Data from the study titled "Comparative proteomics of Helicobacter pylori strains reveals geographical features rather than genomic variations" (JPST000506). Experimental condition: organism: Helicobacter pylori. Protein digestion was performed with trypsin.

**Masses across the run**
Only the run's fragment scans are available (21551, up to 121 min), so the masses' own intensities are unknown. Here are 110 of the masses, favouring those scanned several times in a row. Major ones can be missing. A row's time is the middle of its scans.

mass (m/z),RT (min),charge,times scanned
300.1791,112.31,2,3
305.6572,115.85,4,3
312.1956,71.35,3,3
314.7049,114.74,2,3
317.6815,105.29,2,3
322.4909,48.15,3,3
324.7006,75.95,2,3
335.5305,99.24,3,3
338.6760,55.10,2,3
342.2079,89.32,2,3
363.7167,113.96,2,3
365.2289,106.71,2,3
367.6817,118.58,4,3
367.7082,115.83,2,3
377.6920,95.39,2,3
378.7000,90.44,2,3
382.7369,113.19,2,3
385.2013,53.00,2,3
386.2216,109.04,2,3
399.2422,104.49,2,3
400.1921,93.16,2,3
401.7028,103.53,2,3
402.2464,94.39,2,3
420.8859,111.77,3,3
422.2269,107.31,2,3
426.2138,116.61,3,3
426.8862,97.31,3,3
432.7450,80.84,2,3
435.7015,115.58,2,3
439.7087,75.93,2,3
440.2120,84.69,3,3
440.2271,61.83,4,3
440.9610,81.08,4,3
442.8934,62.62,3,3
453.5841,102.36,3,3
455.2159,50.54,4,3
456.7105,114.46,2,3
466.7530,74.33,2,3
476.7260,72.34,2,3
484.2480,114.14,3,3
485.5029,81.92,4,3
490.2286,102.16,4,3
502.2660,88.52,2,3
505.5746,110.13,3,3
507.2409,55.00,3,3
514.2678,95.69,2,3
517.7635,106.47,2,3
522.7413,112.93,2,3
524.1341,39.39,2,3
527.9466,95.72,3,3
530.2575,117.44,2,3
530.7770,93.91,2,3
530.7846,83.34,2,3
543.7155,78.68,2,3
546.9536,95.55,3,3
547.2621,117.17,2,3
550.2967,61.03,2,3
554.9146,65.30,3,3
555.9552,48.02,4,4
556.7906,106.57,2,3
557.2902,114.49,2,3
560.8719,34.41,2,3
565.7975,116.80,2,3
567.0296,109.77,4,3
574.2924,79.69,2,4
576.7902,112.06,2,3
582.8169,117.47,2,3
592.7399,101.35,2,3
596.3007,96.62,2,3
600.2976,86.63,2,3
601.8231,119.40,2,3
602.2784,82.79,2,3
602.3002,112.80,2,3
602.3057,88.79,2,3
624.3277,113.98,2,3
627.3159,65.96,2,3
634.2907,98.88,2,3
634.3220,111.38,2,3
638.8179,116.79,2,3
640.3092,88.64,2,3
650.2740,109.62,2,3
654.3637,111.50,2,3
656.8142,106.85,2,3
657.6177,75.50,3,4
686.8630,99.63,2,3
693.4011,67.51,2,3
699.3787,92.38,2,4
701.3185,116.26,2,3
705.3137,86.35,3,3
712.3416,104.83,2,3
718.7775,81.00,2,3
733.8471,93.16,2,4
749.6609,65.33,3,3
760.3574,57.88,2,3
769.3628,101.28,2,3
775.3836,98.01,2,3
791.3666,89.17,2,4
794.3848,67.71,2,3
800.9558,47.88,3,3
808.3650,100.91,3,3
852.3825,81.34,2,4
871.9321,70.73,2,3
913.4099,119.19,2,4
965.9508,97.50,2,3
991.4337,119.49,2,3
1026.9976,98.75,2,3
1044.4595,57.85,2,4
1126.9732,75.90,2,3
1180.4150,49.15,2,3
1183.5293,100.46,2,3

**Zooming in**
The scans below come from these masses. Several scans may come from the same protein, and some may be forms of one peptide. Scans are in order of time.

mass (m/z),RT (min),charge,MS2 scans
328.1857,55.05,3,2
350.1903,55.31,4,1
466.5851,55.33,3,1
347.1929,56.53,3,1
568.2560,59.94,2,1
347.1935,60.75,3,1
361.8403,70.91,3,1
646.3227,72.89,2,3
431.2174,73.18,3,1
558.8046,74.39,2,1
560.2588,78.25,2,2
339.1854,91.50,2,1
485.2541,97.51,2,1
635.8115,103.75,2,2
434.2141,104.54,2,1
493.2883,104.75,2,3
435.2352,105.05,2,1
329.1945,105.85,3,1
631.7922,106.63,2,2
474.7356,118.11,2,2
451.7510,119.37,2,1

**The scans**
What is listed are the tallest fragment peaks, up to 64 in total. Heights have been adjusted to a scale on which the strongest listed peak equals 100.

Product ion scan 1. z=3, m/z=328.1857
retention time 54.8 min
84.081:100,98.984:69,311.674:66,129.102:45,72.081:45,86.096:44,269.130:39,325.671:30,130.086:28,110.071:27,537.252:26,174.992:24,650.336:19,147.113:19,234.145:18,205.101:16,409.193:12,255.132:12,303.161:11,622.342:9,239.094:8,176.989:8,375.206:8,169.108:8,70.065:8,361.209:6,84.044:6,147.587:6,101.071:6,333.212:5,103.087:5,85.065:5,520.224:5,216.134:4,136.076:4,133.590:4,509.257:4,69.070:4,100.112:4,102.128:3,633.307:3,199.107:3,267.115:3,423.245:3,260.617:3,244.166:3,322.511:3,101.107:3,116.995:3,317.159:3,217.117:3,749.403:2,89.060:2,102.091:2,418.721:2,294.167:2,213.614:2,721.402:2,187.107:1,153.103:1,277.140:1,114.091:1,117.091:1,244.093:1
Rank 1: HRDQIVSK
Assignment confidence: confident, 99%
Identified fragments: 72.081 immonium V | 84.044 immonium Q-17 | 84.081 immonium K-17 | 86.096 immonium L/I | 101.071 immonium Q | 101.107 immonium K | 110.071 immonium H | 129.102 y1-18 | 130.086 y1-17 | 147.113 y1 | 147.587 b2(2+) | 187.107 int. VS | 205.101 b3(2+) | 216.134 y2-18 | 217.117 y2-17 | 234.145 y2 | 244.093 int. DQ | 260.617 b4-17(2+) | 269.130 b4(2+) | 277.140 b2-17 | 294.167 b2 | 317.159 b5-17(2+) | 322.511 p-17(3+) | 325.671 b5(2+) | 333.212 y3 | 375.206 b6(2+) | 409.193 b3 | 418.721 b7(2+) | 423.245 y7(2+) | 509.257 a4 | 520.224 b4-17 | 537.252 b4 | 622.342 a5 | 633.307 b5-17 | 650.336 b5 | 749.403 b6

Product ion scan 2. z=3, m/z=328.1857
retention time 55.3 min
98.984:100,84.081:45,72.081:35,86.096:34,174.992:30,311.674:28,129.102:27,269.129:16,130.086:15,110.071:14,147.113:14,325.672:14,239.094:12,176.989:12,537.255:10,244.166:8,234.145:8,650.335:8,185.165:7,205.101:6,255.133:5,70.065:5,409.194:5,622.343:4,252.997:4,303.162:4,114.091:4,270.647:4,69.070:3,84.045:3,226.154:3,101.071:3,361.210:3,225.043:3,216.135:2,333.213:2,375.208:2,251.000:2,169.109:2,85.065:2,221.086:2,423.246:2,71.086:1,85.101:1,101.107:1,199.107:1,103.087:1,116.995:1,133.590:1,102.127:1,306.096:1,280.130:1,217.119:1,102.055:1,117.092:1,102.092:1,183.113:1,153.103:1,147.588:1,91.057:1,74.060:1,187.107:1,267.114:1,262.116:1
The same precursor as scan 1. The peaks in common include that scan's b4(2+), b5, b5(2+), b6(2+), y1, y2, y3 and y7(2+).
Rank 1: HRDQIVSK
Assignment confidence: confident, 99%
Identified fragments: 72.081 immonium V | 74.060 y1(2+) | 84.045 immonium Q-17 | 84.081 immonium K-17 | 86.096 immonium L/I | 101.071 immonium Q | 101.107 immonium K | 110.071 immonium H | 129.102 y1-18 | 130.086 y1-17 | 147.113 y1 | 147.588 b2(2+) | 205.101 b3(2+) | 216.135 y2-18 | 217.119 y2-17 | 234.145 y2 | 269.129 b4(2+) | 325.672 b5(2+) | 333.213 y3 | 375.208 b6(2+) | 409.194 b3 | 423.246 y7(2+) | 537.255 b4 | 622.343 a5 | 650.335 b5

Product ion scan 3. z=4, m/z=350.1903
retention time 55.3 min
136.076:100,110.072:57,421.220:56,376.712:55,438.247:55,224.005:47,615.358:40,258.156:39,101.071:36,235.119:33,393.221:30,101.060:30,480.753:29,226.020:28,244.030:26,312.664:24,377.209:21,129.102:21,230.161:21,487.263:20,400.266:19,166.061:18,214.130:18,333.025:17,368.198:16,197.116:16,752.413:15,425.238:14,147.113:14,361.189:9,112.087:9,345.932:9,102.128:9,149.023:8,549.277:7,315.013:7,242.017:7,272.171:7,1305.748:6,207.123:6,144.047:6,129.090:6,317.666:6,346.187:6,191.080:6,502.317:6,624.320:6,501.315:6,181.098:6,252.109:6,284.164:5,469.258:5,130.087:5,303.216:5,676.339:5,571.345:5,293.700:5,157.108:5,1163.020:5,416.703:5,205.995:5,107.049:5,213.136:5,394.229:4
Rank 1: RTYQPHNTPRK
Assignment confidence: confident, 99%
Identified fragments: 101.071 immonium Q | 110.072 immonium H | 112.087 immonium R-17 | 129.102 y1-18 | 130.087 y1-17 | 136.076 immonium Y | 147.113 y1 | 207.123 int. PH-28 | 230.161 a2 | 235.119 int. PH | 252.109 int. HN | 258.156 b2 | 303.216 y2 | 345.932 p-17(4+) | 368.198 y6-17(2+) | 376.712 y6(2+) | 393.221 a3 | 400.266 y3 | 421.220 b3 | 425.238 y7(2+) | 480.753 y8-17(2+) | 501.315 y4 | 549.277 b4 | 615.358 y5 | 752.413 y6

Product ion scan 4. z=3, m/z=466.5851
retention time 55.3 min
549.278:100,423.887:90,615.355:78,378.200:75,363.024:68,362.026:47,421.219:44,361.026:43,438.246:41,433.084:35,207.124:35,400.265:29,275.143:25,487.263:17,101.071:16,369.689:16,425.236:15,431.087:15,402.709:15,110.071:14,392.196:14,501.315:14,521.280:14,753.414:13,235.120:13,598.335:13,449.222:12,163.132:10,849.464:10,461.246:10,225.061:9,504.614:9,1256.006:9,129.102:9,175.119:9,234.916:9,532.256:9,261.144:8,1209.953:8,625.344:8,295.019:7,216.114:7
Same neutral mass as scan 3, in a different charge state and at about the same time. Recurring here: scan 3's b3, b4, y3, y4, y5 and y7(2+).
Rank 1: RTYQPHNTPRK
Assignment confidence: confident, 99%
Identified fragments: 101.071 immonium Q | 110.071 immonium H | 129.102 y1-18 | 275.143 b4(2+) | 392.196 b6(2+) | 400.265 y3 | 421.219 b3 | 425.236 y7(2+) | 449.222 b7(2+) | 501.315 y4 | 521.280 a4 | 532.256 b4-17 | 549.278 b4 | 598.335 y5-17 | 615.355 y5 | 849.464 y7

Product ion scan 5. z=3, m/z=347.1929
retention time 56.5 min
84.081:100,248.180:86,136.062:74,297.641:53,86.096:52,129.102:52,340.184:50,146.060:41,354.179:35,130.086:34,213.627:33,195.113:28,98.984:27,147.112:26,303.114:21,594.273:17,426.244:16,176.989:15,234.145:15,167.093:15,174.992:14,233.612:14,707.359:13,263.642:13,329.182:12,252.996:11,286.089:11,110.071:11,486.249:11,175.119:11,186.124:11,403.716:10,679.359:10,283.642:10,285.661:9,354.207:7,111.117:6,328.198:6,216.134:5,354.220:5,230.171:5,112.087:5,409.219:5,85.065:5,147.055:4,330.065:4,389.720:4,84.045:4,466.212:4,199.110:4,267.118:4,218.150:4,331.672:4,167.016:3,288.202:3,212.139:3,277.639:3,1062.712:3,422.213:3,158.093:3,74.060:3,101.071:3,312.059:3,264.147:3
Rank 1: H[Carbamidomethyl]RDQIVSK
Assignment confidence: possible, 45%
Lower-ranked matches: HRD[Carbamidomethyl]QIVSK [unlikely, 15%]; [Carbamidomethyl]-HRDQIVSK [unlikely, 10%]
The doubt is over which residue is modified.
Identified fragments for the first candidate: 74.060 y1(2+) | 84.045 immonium Q-17 | 84.081 immonium K-17 | 86.096 immonium L/I | 101.071 immonium Q | 110.071 immonium H | 112.087 immonium R-17 | 129.102 y1-18 | 130.086 y1-17 | 147.112 y1 | 167.093 a1 | 216.134 y2-18 | 233.612 b3(2+) | 234.145 y2 | 297.641 b4(2+) | 354.179 b5(2+) | 403.716 b6(2+) | 466.212 b3 | 594.273 b4 | 679.359 a5 | 707.359 b5

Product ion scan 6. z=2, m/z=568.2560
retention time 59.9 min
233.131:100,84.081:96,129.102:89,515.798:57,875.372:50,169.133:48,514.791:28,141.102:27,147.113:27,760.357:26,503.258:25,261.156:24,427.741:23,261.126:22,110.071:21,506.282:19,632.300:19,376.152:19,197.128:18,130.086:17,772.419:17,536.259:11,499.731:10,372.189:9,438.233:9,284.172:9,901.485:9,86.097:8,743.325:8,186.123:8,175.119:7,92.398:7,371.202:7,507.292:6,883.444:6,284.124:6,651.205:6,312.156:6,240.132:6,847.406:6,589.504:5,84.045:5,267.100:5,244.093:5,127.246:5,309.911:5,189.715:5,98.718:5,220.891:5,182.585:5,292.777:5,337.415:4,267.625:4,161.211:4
Rank 1: M[Oxidation]LDQENQNK
Assignment confidence: confident, 99%
Identified fragments: 84.045 immonium E-18 | 84.081 immonium K-17 | 86.097 immonium L/I | 129.102 y1-18 | 130.086 y1-17 | 147.113 y1 | 197.128 b2-64 | 233.131 a2 | 261.126 b2 | 261.156 y2 | 312.156 b3-64 | 371.202 y3-18 | 372.189 y3-17 | 376.152 b3 | 503.258 y4 | 536.259 p-64(2+) | 632.300 y5 | 743.325 y6-17 | 760.357 y6

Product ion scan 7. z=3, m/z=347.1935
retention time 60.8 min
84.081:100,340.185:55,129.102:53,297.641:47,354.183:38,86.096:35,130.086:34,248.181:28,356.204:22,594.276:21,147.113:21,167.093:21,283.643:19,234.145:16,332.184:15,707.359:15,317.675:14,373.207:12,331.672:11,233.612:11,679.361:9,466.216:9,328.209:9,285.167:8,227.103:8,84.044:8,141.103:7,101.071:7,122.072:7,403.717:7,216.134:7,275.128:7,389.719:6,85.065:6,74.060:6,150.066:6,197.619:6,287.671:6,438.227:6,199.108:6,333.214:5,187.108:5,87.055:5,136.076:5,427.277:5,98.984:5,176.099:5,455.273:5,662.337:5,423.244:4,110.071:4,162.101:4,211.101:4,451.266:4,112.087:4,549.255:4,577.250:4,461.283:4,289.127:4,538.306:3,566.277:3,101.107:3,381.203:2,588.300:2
Compared with scan 1, the neutral mass is about 57.02 Da heavier. The peaks in common include scan 1's y1, y2, y3 and y7(2+). Shifted by that mass, divided by the ion's charge: that scan's b2(2+) to 176.099, b3 to 466.216, b3(2+) to 233.612, b4 to 594.276, b4(2+) to 297.641.
Rank 1: [Carbamidomethyl]-HRDQIVSK
Assignment confidence: possible, 55%
Lower-ranked matches: H[Carbamidomethyl]RDQIVSK [unlikely, 35%]
The doubt is over which residue is modified.
Identified fragments for the first candidate: 74.060 y1(2+) | 84.044 immonium Q-17 | 84.081 immonium K-17 | 86.096 immonium L/I | 101.071 immonium Q | 101.107 immonium K | 110.071 immonium H | 112.087 immonium R-17 | 129.102 y1-18 | 130.086 y1-17 | 147.113 y1 | 167.093 a1 | 176.099 b2(2+) | 216.134 y2-18 | 233.612 b3(2+) | 234.145 y2 | 289.127 b4-17(2+) | 297.641 b4(2+) | 333.214 y3 | 354.183 b5(2+) | 403.717 b6(2+) | 423.244 y7(2+) | 466.216 b3 | 566.277 a4 | 577.250 b4-17 | 594.276 b4 | 679.361 a5 | 707.359 b5

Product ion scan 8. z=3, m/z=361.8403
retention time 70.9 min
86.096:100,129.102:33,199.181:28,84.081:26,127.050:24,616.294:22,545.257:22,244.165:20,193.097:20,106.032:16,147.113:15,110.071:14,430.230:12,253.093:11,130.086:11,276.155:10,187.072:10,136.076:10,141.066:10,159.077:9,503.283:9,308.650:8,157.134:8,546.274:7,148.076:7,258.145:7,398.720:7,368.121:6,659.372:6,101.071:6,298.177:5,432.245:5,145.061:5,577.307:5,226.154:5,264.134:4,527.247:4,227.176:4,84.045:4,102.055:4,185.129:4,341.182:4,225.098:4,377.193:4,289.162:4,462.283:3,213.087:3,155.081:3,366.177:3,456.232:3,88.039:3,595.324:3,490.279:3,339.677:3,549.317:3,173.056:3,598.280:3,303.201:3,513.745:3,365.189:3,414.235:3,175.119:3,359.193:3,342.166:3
Rank 1: GDDHLSNTPK
Assignment confidence: probable, 95%
Identified fragments: 84.081 immonium K-17 | 86.096 immonium L/I | 88.039 immonium D | 110.071 immonium H | 129.102 y1-18 | 130.086 y1-17 | 145.061 a2 | 147.113 y1 | 173.056 b2 | 226.154 y2-18 | 244.165 y2 | 366.177 int. DHL | 368.121 int. DDH | 398.720 y7(2+) | 456.232 y8(2+) | 513.745 y9(2+) | 659.372 y6

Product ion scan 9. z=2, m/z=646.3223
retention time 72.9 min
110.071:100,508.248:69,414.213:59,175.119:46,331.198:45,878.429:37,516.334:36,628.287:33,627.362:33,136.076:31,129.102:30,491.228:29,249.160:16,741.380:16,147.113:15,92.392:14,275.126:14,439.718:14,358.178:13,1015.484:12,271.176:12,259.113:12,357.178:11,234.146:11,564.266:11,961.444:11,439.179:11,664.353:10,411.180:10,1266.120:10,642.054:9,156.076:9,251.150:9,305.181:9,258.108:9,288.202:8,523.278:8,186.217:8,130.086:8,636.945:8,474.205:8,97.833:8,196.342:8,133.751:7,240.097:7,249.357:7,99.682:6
Rank 1: YIHHIHC[Carbamidomethyl]PSK
Assignment confidence: confident, 99%
Identified fragments: 110.071 immonium H | 129.102 y1-18 | 130.086 y1-17 | 136.076 immonium Y | 147.113 y1 | 234.146 y2 | 249.160 a2 | 251.150 int. IH | 275.126 int. HH | 331.198 y3 | 411.180 int. IHC[Carbamidomethyl] | 414.213 b3 | 439.718 y7(2+) | 474.205 y4-17 | 491.228 y4 | 508.248 y8(2+) | 564.266 b9-18(2+) | 628.287 y5 | 664.353 b5 | 878.429 y7 | 961.444 b7 | 1015.484 y8

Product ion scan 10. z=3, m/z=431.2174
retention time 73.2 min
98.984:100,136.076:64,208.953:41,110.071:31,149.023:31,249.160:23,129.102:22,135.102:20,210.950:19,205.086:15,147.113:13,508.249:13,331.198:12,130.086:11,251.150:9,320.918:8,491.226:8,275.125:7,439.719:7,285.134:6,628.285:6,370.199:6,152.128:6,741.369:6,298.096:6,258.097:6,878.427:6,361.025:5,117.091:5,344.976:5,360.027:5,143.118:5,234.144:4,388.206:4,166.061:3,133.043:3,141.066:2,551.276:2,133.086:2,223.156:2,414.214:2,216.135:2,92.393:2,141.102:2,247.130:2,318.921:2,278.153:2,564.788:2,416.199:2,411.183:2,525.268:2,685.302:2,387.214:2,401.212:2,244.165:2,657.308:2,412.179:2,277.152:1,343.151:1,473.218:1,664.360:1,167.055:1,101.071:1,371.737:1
Same neutral mass as scan 9, at another charge and at about the same time. The peaks in common include that scan's y1, y2, y3, y4, y5, y7, y7(2+) and y8(2+).
Rank 1: YIHHIHC[Carbamidomethyl]PSK
Assignment confidence: confident, 99%
Identified fragments: 110.071 immonium H | 129.102 y1-18 | 130.086 y1-17 | 133.043 immonium C(cam) | 136.076 immonium Y | 147.113 y1 | 216.135 y2-18 | 234.144 y2 | 249.160 a2 | 277.152 b2 | 331.198 y3 | 388.206 int. IHH | 401.212 b6(2+) | 411.183 int. IHC[Carbamidomethyl] | 414.214 b3 | 439.719 y7(2+) | 473.218 y4-18 | 491.226 y4 | 508.249 y8(2+) | 525.268 int. HHIH | 551.276 b4 | 564.788 y9(2+) | 628.285 y5 | 664.360 b5 | 741.369 y6 | 878.427 y7

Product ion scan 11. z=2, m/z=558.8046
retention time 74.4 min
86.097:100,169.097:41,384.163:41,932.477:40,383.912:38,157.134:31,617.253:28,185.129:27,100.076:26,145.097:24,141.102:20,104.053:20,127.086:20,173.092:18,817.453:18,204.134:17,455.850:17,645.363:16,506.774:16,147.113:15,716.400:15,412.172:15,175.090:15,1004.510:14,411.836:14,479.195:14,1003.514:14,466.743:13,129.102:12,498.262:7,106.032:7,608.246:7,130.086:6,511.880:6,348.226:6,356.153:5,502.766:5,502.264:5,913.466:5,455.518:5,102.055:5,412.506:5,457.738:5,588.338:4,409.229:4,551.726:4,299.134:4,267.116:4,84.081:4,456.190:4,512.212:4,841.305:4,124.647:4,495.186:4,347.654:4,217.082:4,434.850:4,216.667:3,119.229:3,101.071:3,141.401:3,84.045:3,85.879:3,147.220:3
Rank 1: IADTAGRVE[Carbamidomethyl]K
Assignment confidence: likely, 70%
Identified fragments: 84.081 immonium K-17 | 86.097 immonium L/I | 129.102 y1-18 | 130.086 y1-17 | 147.113 y1 | 157.134 a2 | 185.129 b2 | 409.229 y7(2+) | 457.738 y8-18(2+) | 466.743 y8(2+) | 502.264 y9(2+) | 502.766 y9(2+) iso1 | 588.338 y4 | 645.363 y5 | 716.400 y6 | 817.453 y7 | 932.477 y8 | 1003.514 y9 | 1004.510 y9 iso1

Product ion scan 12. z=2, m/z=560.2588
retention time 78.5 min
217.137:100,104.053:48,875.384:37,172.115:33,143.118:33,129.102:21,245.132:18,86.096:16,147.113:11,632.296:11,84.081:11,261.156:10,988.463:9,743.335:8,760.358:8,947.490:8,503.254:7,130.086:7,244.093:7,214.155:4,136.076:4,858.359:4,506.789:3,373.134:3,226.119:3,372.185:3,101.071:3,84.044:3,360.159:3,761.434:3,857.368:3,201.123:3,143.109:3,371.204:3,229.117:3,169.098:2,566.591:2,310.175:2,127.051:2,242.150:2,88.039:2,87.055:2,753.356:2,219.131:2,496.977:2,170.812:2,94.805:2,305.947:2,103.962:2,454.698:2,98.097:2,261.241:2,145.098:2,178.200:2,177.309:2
Compared with scan 6, this peptide measures about 15.99 Da lighter. Recurring here: scan 6's y1, y2, y4, y5 and y6. Moved by the same mass: scan 6's b2 to 245.132, b3 to 360.159.
Rank 1: MLDQENQNK
Assignment confidence: confident, 99%
Identified fragments: 84.044 immonium E-18 | 84.081 immonium K-17 | 86.096 immonium L/I | 87.055 immonium N | 88.039 immonium D | 101.071 immonium Q | 104.053 immonium M | 129.102 y1-18 | 130.086 y1-17 | 147.113 y1 | 201.123 int. LD-28 | 217.137 a2 | 229.117 int. LD | 244.093 int. DQ | 245.132 b2 | 261.156 y2 | 360.159 b3 | 371.204 y3-18 | 372.185 y3-17 | 373.134 int. DQE | 503.254 y4 | 632.296 y5 | 743.335 y6-17 | 760.358 y6 | 857.368 y7-18 | 858.359 y7-17 | 875.384 y7 | 988.463 y8

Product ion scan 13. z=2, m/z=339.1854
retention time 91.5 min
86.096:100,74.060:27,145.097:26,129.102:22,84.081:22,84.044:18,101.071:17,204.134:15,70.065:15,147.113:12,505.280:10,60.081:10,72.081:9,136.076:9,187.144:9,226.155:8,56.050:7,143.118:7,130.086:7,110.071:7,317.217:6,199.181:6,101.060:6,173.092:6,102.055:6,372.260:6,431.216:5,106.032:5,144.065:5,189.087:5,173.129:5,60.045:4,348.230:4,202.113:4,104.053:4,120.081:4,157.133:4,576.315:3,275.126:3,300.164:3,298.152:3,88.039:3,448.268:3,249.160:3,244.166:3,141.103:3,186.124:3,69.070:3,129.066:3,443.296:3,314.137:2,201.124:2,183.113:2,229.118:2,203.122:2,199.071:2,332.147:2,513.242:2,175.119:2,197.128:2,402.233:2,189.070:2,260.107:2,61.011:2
Rank 1: TAGMLGK
Assignment confidence: confident, 98%
Identified fragments: 74.060 a1 | 84.081 immonium K-17 | 86.096 immonium L/I | 101.071 int. AG-28 | 104.053 immonium M | 129.066 int. AG | 129.102 y1-18 | 130.086 y1-17 | 145.097 a2 | 147.113 y1 | 173.092 b2 | 186.124 y2-18 | 189.070 int. GM | 204.134 y2 | 260.107 int. AGM | 317.217 y3 | 505.280 y5 | 513.242 b6-18 | 576.315 y6

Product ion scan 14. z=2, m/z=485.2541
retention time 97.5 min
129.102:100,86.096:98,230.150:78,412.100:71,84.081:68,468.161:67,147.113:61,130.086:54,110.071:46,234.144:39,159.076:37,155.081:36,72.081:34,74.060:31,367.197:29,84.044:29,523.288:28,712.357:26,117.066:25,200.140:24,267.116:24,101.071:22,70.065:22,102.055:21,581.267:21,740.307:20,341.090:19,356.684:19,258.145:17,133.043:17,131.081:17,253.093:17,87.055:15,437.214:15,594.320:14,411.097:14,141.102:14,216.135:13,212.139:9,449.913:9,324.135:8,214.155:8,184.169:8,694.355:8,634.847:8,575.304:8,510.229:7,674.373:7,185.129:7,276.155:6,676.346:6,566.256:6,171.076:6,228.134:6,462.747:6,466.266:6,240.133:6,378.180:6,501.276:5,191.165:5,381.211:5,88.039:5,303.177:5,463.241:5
Rank 1: [Carbamidomethyl]-SLHDAIEK
Assignment confidence: possible, 60%
Identified fragments: 84.044 immonium E-18 | 84.081 immonium K-17 | 86.096 immonium L/I | 88.039 immonium D | 102.055 immonium E | 110.071 immonium H | 117.066 a1 | 129.102 y1-18 | 130.086 y1-17 | 147.113 y1 | 230.150 a2 | 240.133 b2-18 | 258.145 b2 | 276.155 y2 | 356.684 y6(2+) | 437.214 int. LHDA | 510.229 b4 | 575.304 y5 | 581.267 b5 | 676.346 b6-18 | 694.355 b6 | 712.357 y6

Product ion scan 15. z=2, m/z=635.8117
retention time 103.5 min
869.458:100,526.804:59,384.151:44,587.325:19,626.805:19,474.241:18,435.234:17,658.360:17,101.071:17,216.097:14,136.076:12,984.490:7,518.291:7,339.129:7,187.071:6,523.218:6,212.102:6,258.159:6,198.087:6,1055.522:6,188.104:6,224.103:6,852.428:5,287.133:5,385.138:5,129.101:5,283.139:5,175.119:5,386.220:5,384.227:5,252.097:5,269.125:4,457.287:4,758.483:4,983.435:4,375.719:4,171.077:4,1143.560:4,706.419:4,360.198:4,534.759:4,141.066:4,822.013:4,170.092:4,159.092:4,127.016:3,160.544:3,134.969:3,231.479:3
Rank 1: QSADPNAINNAR
Assignment confidence: confident, 99%
Identified fragments: 101.071 a1 | 175.119 y1 | 187.071 int. AD | 188.104 a2 | 198.087 b2-18 | 212.102 int. PN | 216.097 b2 | 269.125 b3-18 | 283.139 int. PNA | 287.133 b3 | 360.198 y3 | 384.151 b4-18 | 385.138 b4-17 | 435.234 y8(2+) | 474.241 y4 | 587.325 y5 | 626.805 p-18(2+) | 658.360 y6 | 852.428 y8-17 | 869.458 y8 | 984.490 y9 | 1055.522 y10

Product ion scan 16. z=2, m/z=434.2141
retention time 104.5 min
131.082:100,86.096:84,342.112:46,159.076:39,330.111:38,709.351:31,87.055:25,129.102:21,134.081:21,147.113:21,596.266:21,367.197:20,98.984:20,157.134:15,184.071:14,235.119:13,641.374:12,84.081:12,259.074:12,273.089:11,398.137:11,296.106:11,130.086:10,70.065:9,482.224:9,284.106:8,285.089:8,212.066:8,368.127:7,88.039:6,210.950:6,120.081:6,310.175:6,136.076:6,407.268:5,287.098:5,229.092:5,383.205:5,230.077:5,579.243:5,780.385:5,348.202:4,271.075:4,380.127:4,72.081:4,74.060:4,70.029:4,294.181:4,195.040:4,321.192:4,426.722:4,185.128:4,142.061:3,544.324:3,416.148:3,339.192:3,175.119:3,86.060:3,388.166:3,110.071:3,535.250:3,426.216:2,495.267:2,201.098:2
Rank 1: SALNDGYK
Assignment confidence: confident, 99%
Identified fragments: 84.081 immonium K-17 | 86.096 immonium L/I | 87.055 immonium N | 88.039 immonium D | 129.102 y1-18 | 130.086 y1-17 | 131.082 a2 | 136.076 immonium Y | 147.113 y1 | 157.134 int. AL-28 | 159.076 b2 | 185.128 int. AL | 230.077 int. ND | 287.098 int. NDG | 310.175 y2 | 367.197 y3 | 482.224 y4 | 579.243 y5-17 | 596.266 y5 | 709.351 y6 | 780.385 y7

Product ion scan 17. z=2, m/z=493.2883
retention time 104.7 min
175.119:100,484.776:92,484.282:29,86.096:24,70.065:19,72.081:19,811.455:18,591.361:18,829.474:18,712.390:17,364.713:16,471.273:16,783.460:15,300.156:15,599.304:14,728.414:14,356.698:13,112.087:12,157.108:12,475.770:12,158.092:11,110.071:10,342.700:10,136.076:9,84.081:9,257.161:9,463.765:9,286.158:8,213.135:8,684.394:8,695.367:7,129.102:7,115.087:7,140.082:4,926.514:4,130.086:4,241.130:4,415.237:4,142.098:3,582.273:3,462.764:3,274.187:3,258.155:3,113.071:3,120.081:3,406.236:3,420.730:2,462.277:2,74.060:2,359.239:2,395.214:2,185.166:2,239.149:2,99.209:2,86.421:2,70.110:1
Rank 1: RTHGFLVR
Assignment confidence: confident, 99%
Identified fragments: 72.081 immonium V | 74.060 immonium T | 86.096 immonium L/I | 110.071 immonium H | 112.087 immonium R-17 | 120.081 immonium F | 157.108 y1-18 | 158.092 y1-17 | 175.119 y1 | 241.130 b2-17 | 257.161 y2-17 | 258.155 b2 | 274.187 y2 | 300.156 b5(2+) | 356.698 b6(2+) | 364.713 y6(2+) | 395.214 b3 | 406.236 b7(2+) | 415.237 y7(2+) | 484.282 p-18(2+) | 484.776 p-17(2+) | 582.273 b5-17 | 591.361 y5 | 599.304 b5 | 684.394 a6 | 695.367 b6-17 | 712.390 b6 | 728.414 y6 | 783.460 a7 | 811.455 b7 | 829.474 y7

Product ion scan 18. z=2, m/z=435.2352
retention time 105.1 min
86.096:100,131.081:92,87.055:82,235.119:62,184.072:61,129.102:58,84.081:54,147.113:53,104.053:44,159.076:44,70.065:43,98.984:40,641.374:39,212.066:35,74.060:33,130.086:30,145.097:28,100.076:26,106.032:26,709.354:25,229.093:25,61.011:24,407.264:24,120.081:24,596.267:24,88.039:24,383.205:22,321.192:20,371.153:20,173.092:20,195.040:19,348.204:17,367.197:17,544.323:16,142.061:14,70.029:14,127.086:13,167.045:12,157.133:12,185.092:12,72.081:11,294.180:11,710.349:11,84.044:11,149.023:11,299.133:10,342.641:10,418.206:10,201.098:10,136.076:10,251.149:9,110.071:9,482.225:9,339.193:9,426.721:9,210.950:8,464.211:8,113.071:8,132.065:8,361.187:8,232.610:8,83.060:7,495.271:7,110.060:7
Rank 1: NNPHLFK
Assignment confidence: confident, 99%
Identified fragments: 70.065 immonium P | 84.081 immonium K-17 | 86.096 immonium L/I | 87.055 a1 | 110.071 immonium H | 120.081 immonium F | 129.102 y1-18 | 130.086 y1-17 | 147.113 y1 | 201.098 a2 | 212.066 b2-17 | 229.093 b2 | 294.180 y2 | 321.192 y5(2+) | 348.204 int. PHL | 407.264 y3 | 426.721 p-17(2+) | 495.271 int. PHLF | 544.323 y4 | 641.374 y5

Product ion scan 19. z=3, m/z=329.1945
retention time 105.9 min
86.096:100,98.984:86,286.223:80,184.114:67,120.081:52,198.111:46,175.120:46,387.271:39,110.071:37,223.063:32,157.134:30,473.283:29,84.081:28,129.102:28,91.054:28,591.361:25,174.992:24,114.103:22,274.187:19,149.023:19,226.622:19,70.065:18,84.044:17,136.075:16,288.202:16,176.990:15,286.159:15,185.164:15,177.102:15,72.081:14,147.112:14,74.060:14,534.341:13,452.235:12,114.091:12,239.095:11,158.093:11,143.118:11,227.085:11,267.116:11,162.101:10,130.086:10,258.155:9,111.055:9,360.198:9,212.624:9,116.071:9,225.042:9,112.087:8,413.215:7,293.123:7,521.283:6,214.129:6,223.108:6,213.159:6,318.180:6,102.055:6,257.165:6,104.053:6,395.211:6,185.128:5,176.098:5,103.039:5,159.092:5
Same neutral mass as scan 17, in a different charge state. The peaks in common include scan 17's b2, b3, y1, y2 and y5.
Rank 1: RTHGFLVR
Assignment confidence: confident, 99%
Identified fragments: 72.081 immonium V | 74.060 immonium T | 86.096 immonium L/I | 110.071 immonium H | 112.087 immonium R-17 | 120.081 immonium F | 158.093 y1-17 | 175.120 y1 | 198.111 b3(2+) | 226.622 b4(2+) | 258.155 b2 | 274.187 y2 | 318.180 int. GFL | 387.271 y3 | 395.211 b3 | 452.235 b4 | 534.341 y4 | 591.361 y5

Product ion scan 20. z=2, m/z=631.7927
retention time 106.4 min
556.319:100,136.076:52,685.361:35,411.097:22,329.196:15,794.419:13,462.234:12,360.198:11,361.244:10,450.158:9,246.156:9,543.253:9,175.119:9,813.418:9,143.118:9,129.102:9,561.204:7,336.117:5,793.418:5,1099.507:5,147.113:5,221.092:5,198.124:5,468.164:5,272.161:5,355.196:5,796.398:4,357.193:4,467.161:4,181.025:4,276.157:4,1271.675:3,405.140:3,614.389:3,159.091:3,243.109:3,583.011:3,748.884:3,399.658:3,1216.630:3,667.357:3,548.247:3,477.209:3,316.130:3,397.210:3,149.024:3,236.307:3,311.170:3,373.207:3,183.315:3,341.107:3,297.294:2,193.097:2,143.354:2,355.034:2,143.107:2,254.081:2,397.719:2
Rank 1: YGDNQEPVNAR
Assignment confidence: confident, 99%
Identified fragments: 136.076 immonium Y | 175.119 y1 | 193.097 a2 | 221.092 b2 | 243.109 int. NQ | 246.156 y2 | 311.170 int. PVN | 336.117 b3 | 360.198 y3 | 450.158 b4 | 556.319 y5 | 667.357 y6-18 | 685.361 y6 | 796.398 y7-17 | 813.418 y7 | 1099.507 y10

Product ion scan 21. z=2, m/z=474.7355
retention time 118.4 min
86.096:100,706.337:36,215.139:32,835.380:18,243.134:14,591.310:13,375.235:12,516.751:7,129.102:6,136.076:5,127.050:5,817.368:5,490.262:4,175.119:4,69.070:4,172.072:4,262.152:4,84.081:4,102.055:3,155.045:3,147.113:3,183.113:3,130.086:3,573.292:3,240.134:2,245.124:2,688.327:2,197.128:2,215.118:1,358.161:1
Rank 1: IEDTDLSR
Assignment confidence: confident, 99%
Identified fragments: 86.096 immonium L/I | 102.055 immonium E | 175.119 y1 | 215.139 a2 | 243.134 b2 | 245.124 y2-17 | 262.152 y2 | 358.161 b3 | 375.235 y3 | 490.262 y4 | 591.310 y5 | 688.327 y6-18 | 706.337 y6 | 817.368 y7-18 | 835.380 y7

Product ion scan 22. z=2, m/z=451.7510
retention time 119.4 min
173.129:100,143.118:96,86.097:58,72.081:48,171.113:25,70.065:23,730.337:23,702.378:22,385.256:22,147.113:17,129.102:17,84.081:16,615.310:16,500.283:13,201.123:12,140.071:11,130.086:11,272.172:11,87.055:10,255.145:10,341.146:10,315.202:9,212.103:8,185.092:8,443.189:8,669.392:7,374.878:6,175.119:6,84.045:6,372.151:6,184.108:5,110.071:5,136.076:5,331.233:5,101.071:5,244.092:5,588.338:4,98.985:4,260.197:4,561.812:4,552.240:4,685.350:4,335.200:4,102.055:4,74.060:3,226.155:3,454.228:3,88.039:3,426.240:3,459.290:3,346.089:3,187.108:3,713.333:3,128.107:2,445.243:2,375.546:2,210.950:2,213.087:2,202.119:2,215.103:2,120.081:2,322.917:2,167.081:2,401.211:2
Rank 1: SLNEQALK
Assignment confidence: confident, 99%
Identified fragments: 84.045 immonium E-18 | 84.081 immonium K-17 | 86.097 immonium L/I | 87.055 immonium N | 101.071 immonium Q | 102.055 immonium E | 129.102 y1-18 | 130.086 y1-17 | 147.113 y1 | 173.129 a2 | 201.123 b2 | 260.197 y2 | 331.233 y3 | 372.151 int. NEQ | 443.189 int. NEQA | 459.290 y4 | 588.338 y5 | 685.350 y6-17 | 702.378 y6

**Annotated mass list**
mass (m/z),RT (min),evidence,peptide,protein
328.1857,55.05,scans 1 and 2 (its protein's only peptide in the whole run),HRDQIVSK,Chemotaxis protein CheY (A0A1A9HAR0) (rests on one peptide)
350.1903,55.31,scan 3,RTYQPHNTPRK,rpmH
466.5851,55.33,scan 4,RTYQPHNTPRK,rpmH
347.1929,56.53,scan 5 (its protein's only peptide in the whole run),H[Carbamidomethyl]RDQIVSK (only a guess),"Chemotaxis protein CheY (A0A1A9HAR0), if the peptide is right (rests on one peptide)"
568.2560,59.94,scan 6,M[Oxidation]LDQENQNK,Sodium:calcium antiporter (A0ABD4B3S0)
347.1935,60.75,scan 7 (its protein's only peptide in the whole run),[Carbamidomethyl]-HRDQIVSK (site uncertain),Chemotaxis protein CheY (A0A1A9HAR0) (rests on one peptide)
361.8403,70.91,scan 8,GDDHLSNTPK,gltX1
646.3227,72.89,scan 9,YIHHIHC[Carbamidomethyl]PSK,Glycosyl transferase family 1 (A0AB73S4L2)
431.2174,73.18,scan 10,YIHHIHC[Carbamidomethyl]PSK,Glycosyl transferase family 1 (A0AB73S4L2)
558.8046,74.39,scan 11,IADTAGRVE[Carbamidomethyl]K (uncertain),"rpmE, if the peptide is right"
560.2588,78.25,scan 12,MLDQENQNK,Sodium:calcium antiporter (A0ABD4B3S0)
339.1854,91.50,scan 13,TAGMLGK,TonB-dependent receptor family protein (A0A7K1P0Z6)
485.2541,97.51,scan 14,[Carbamidomethyl]-SLHDAIEK (uncertain),"Ni/Fe hydrogenase (A0A1Q9J9Y9), if the peptide is right"
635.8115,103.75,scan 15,QSADPNAINNAR,Outer membrane protein (A0AAC8MZ80)
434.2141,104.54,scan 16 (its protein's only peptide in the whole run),SALNDGYK,HP_0035 (or a close relative) (rests on one peptide)
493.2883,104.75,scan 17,RTHGFLVR,rpmH
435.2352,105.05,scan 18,NNPHLFK,Glycosyl transferase family 1 (A0AB73S4L2)
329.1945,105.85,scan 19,RTHGFLVR,rpmH
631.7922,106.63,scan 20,YGDNQEPVNAR,TonB-dependent receptor family protein (A0A7K1P0Z6)
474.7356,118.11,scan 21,IEDTDLSR,gltX1
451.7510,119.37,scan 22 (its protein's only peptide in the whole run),SLNEQALK,mfd (rests on one peptide)

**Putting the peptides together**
- Scans 3, 4, 17 and 19: 2 peptides of Large ribosomal subunit protein bL34 (rpmH, P66246). These scans cover residues 3-21 of its 44 residues.
- Scans 8 and 21: 2 peptides of Glutamate--tRNA ligase 1 (gltX1, P96551). These scans cover residues 42-49 and 201-210 of its 463 residues.
- Scans 9, 10 and 18: 2 peptides of Glycosyl transferase family 1 (BB451_05600, A0AB73S4L2). These scans cover residues 153-162 and 380-386 of its 389 residues.
- Scans 13 and 20: 2 peptides of TonB-dependent receptor family protein (F7218_04630, A0A7K1P0Z6). These scans cover residues 230-236 and 602-612 of its 790 residues.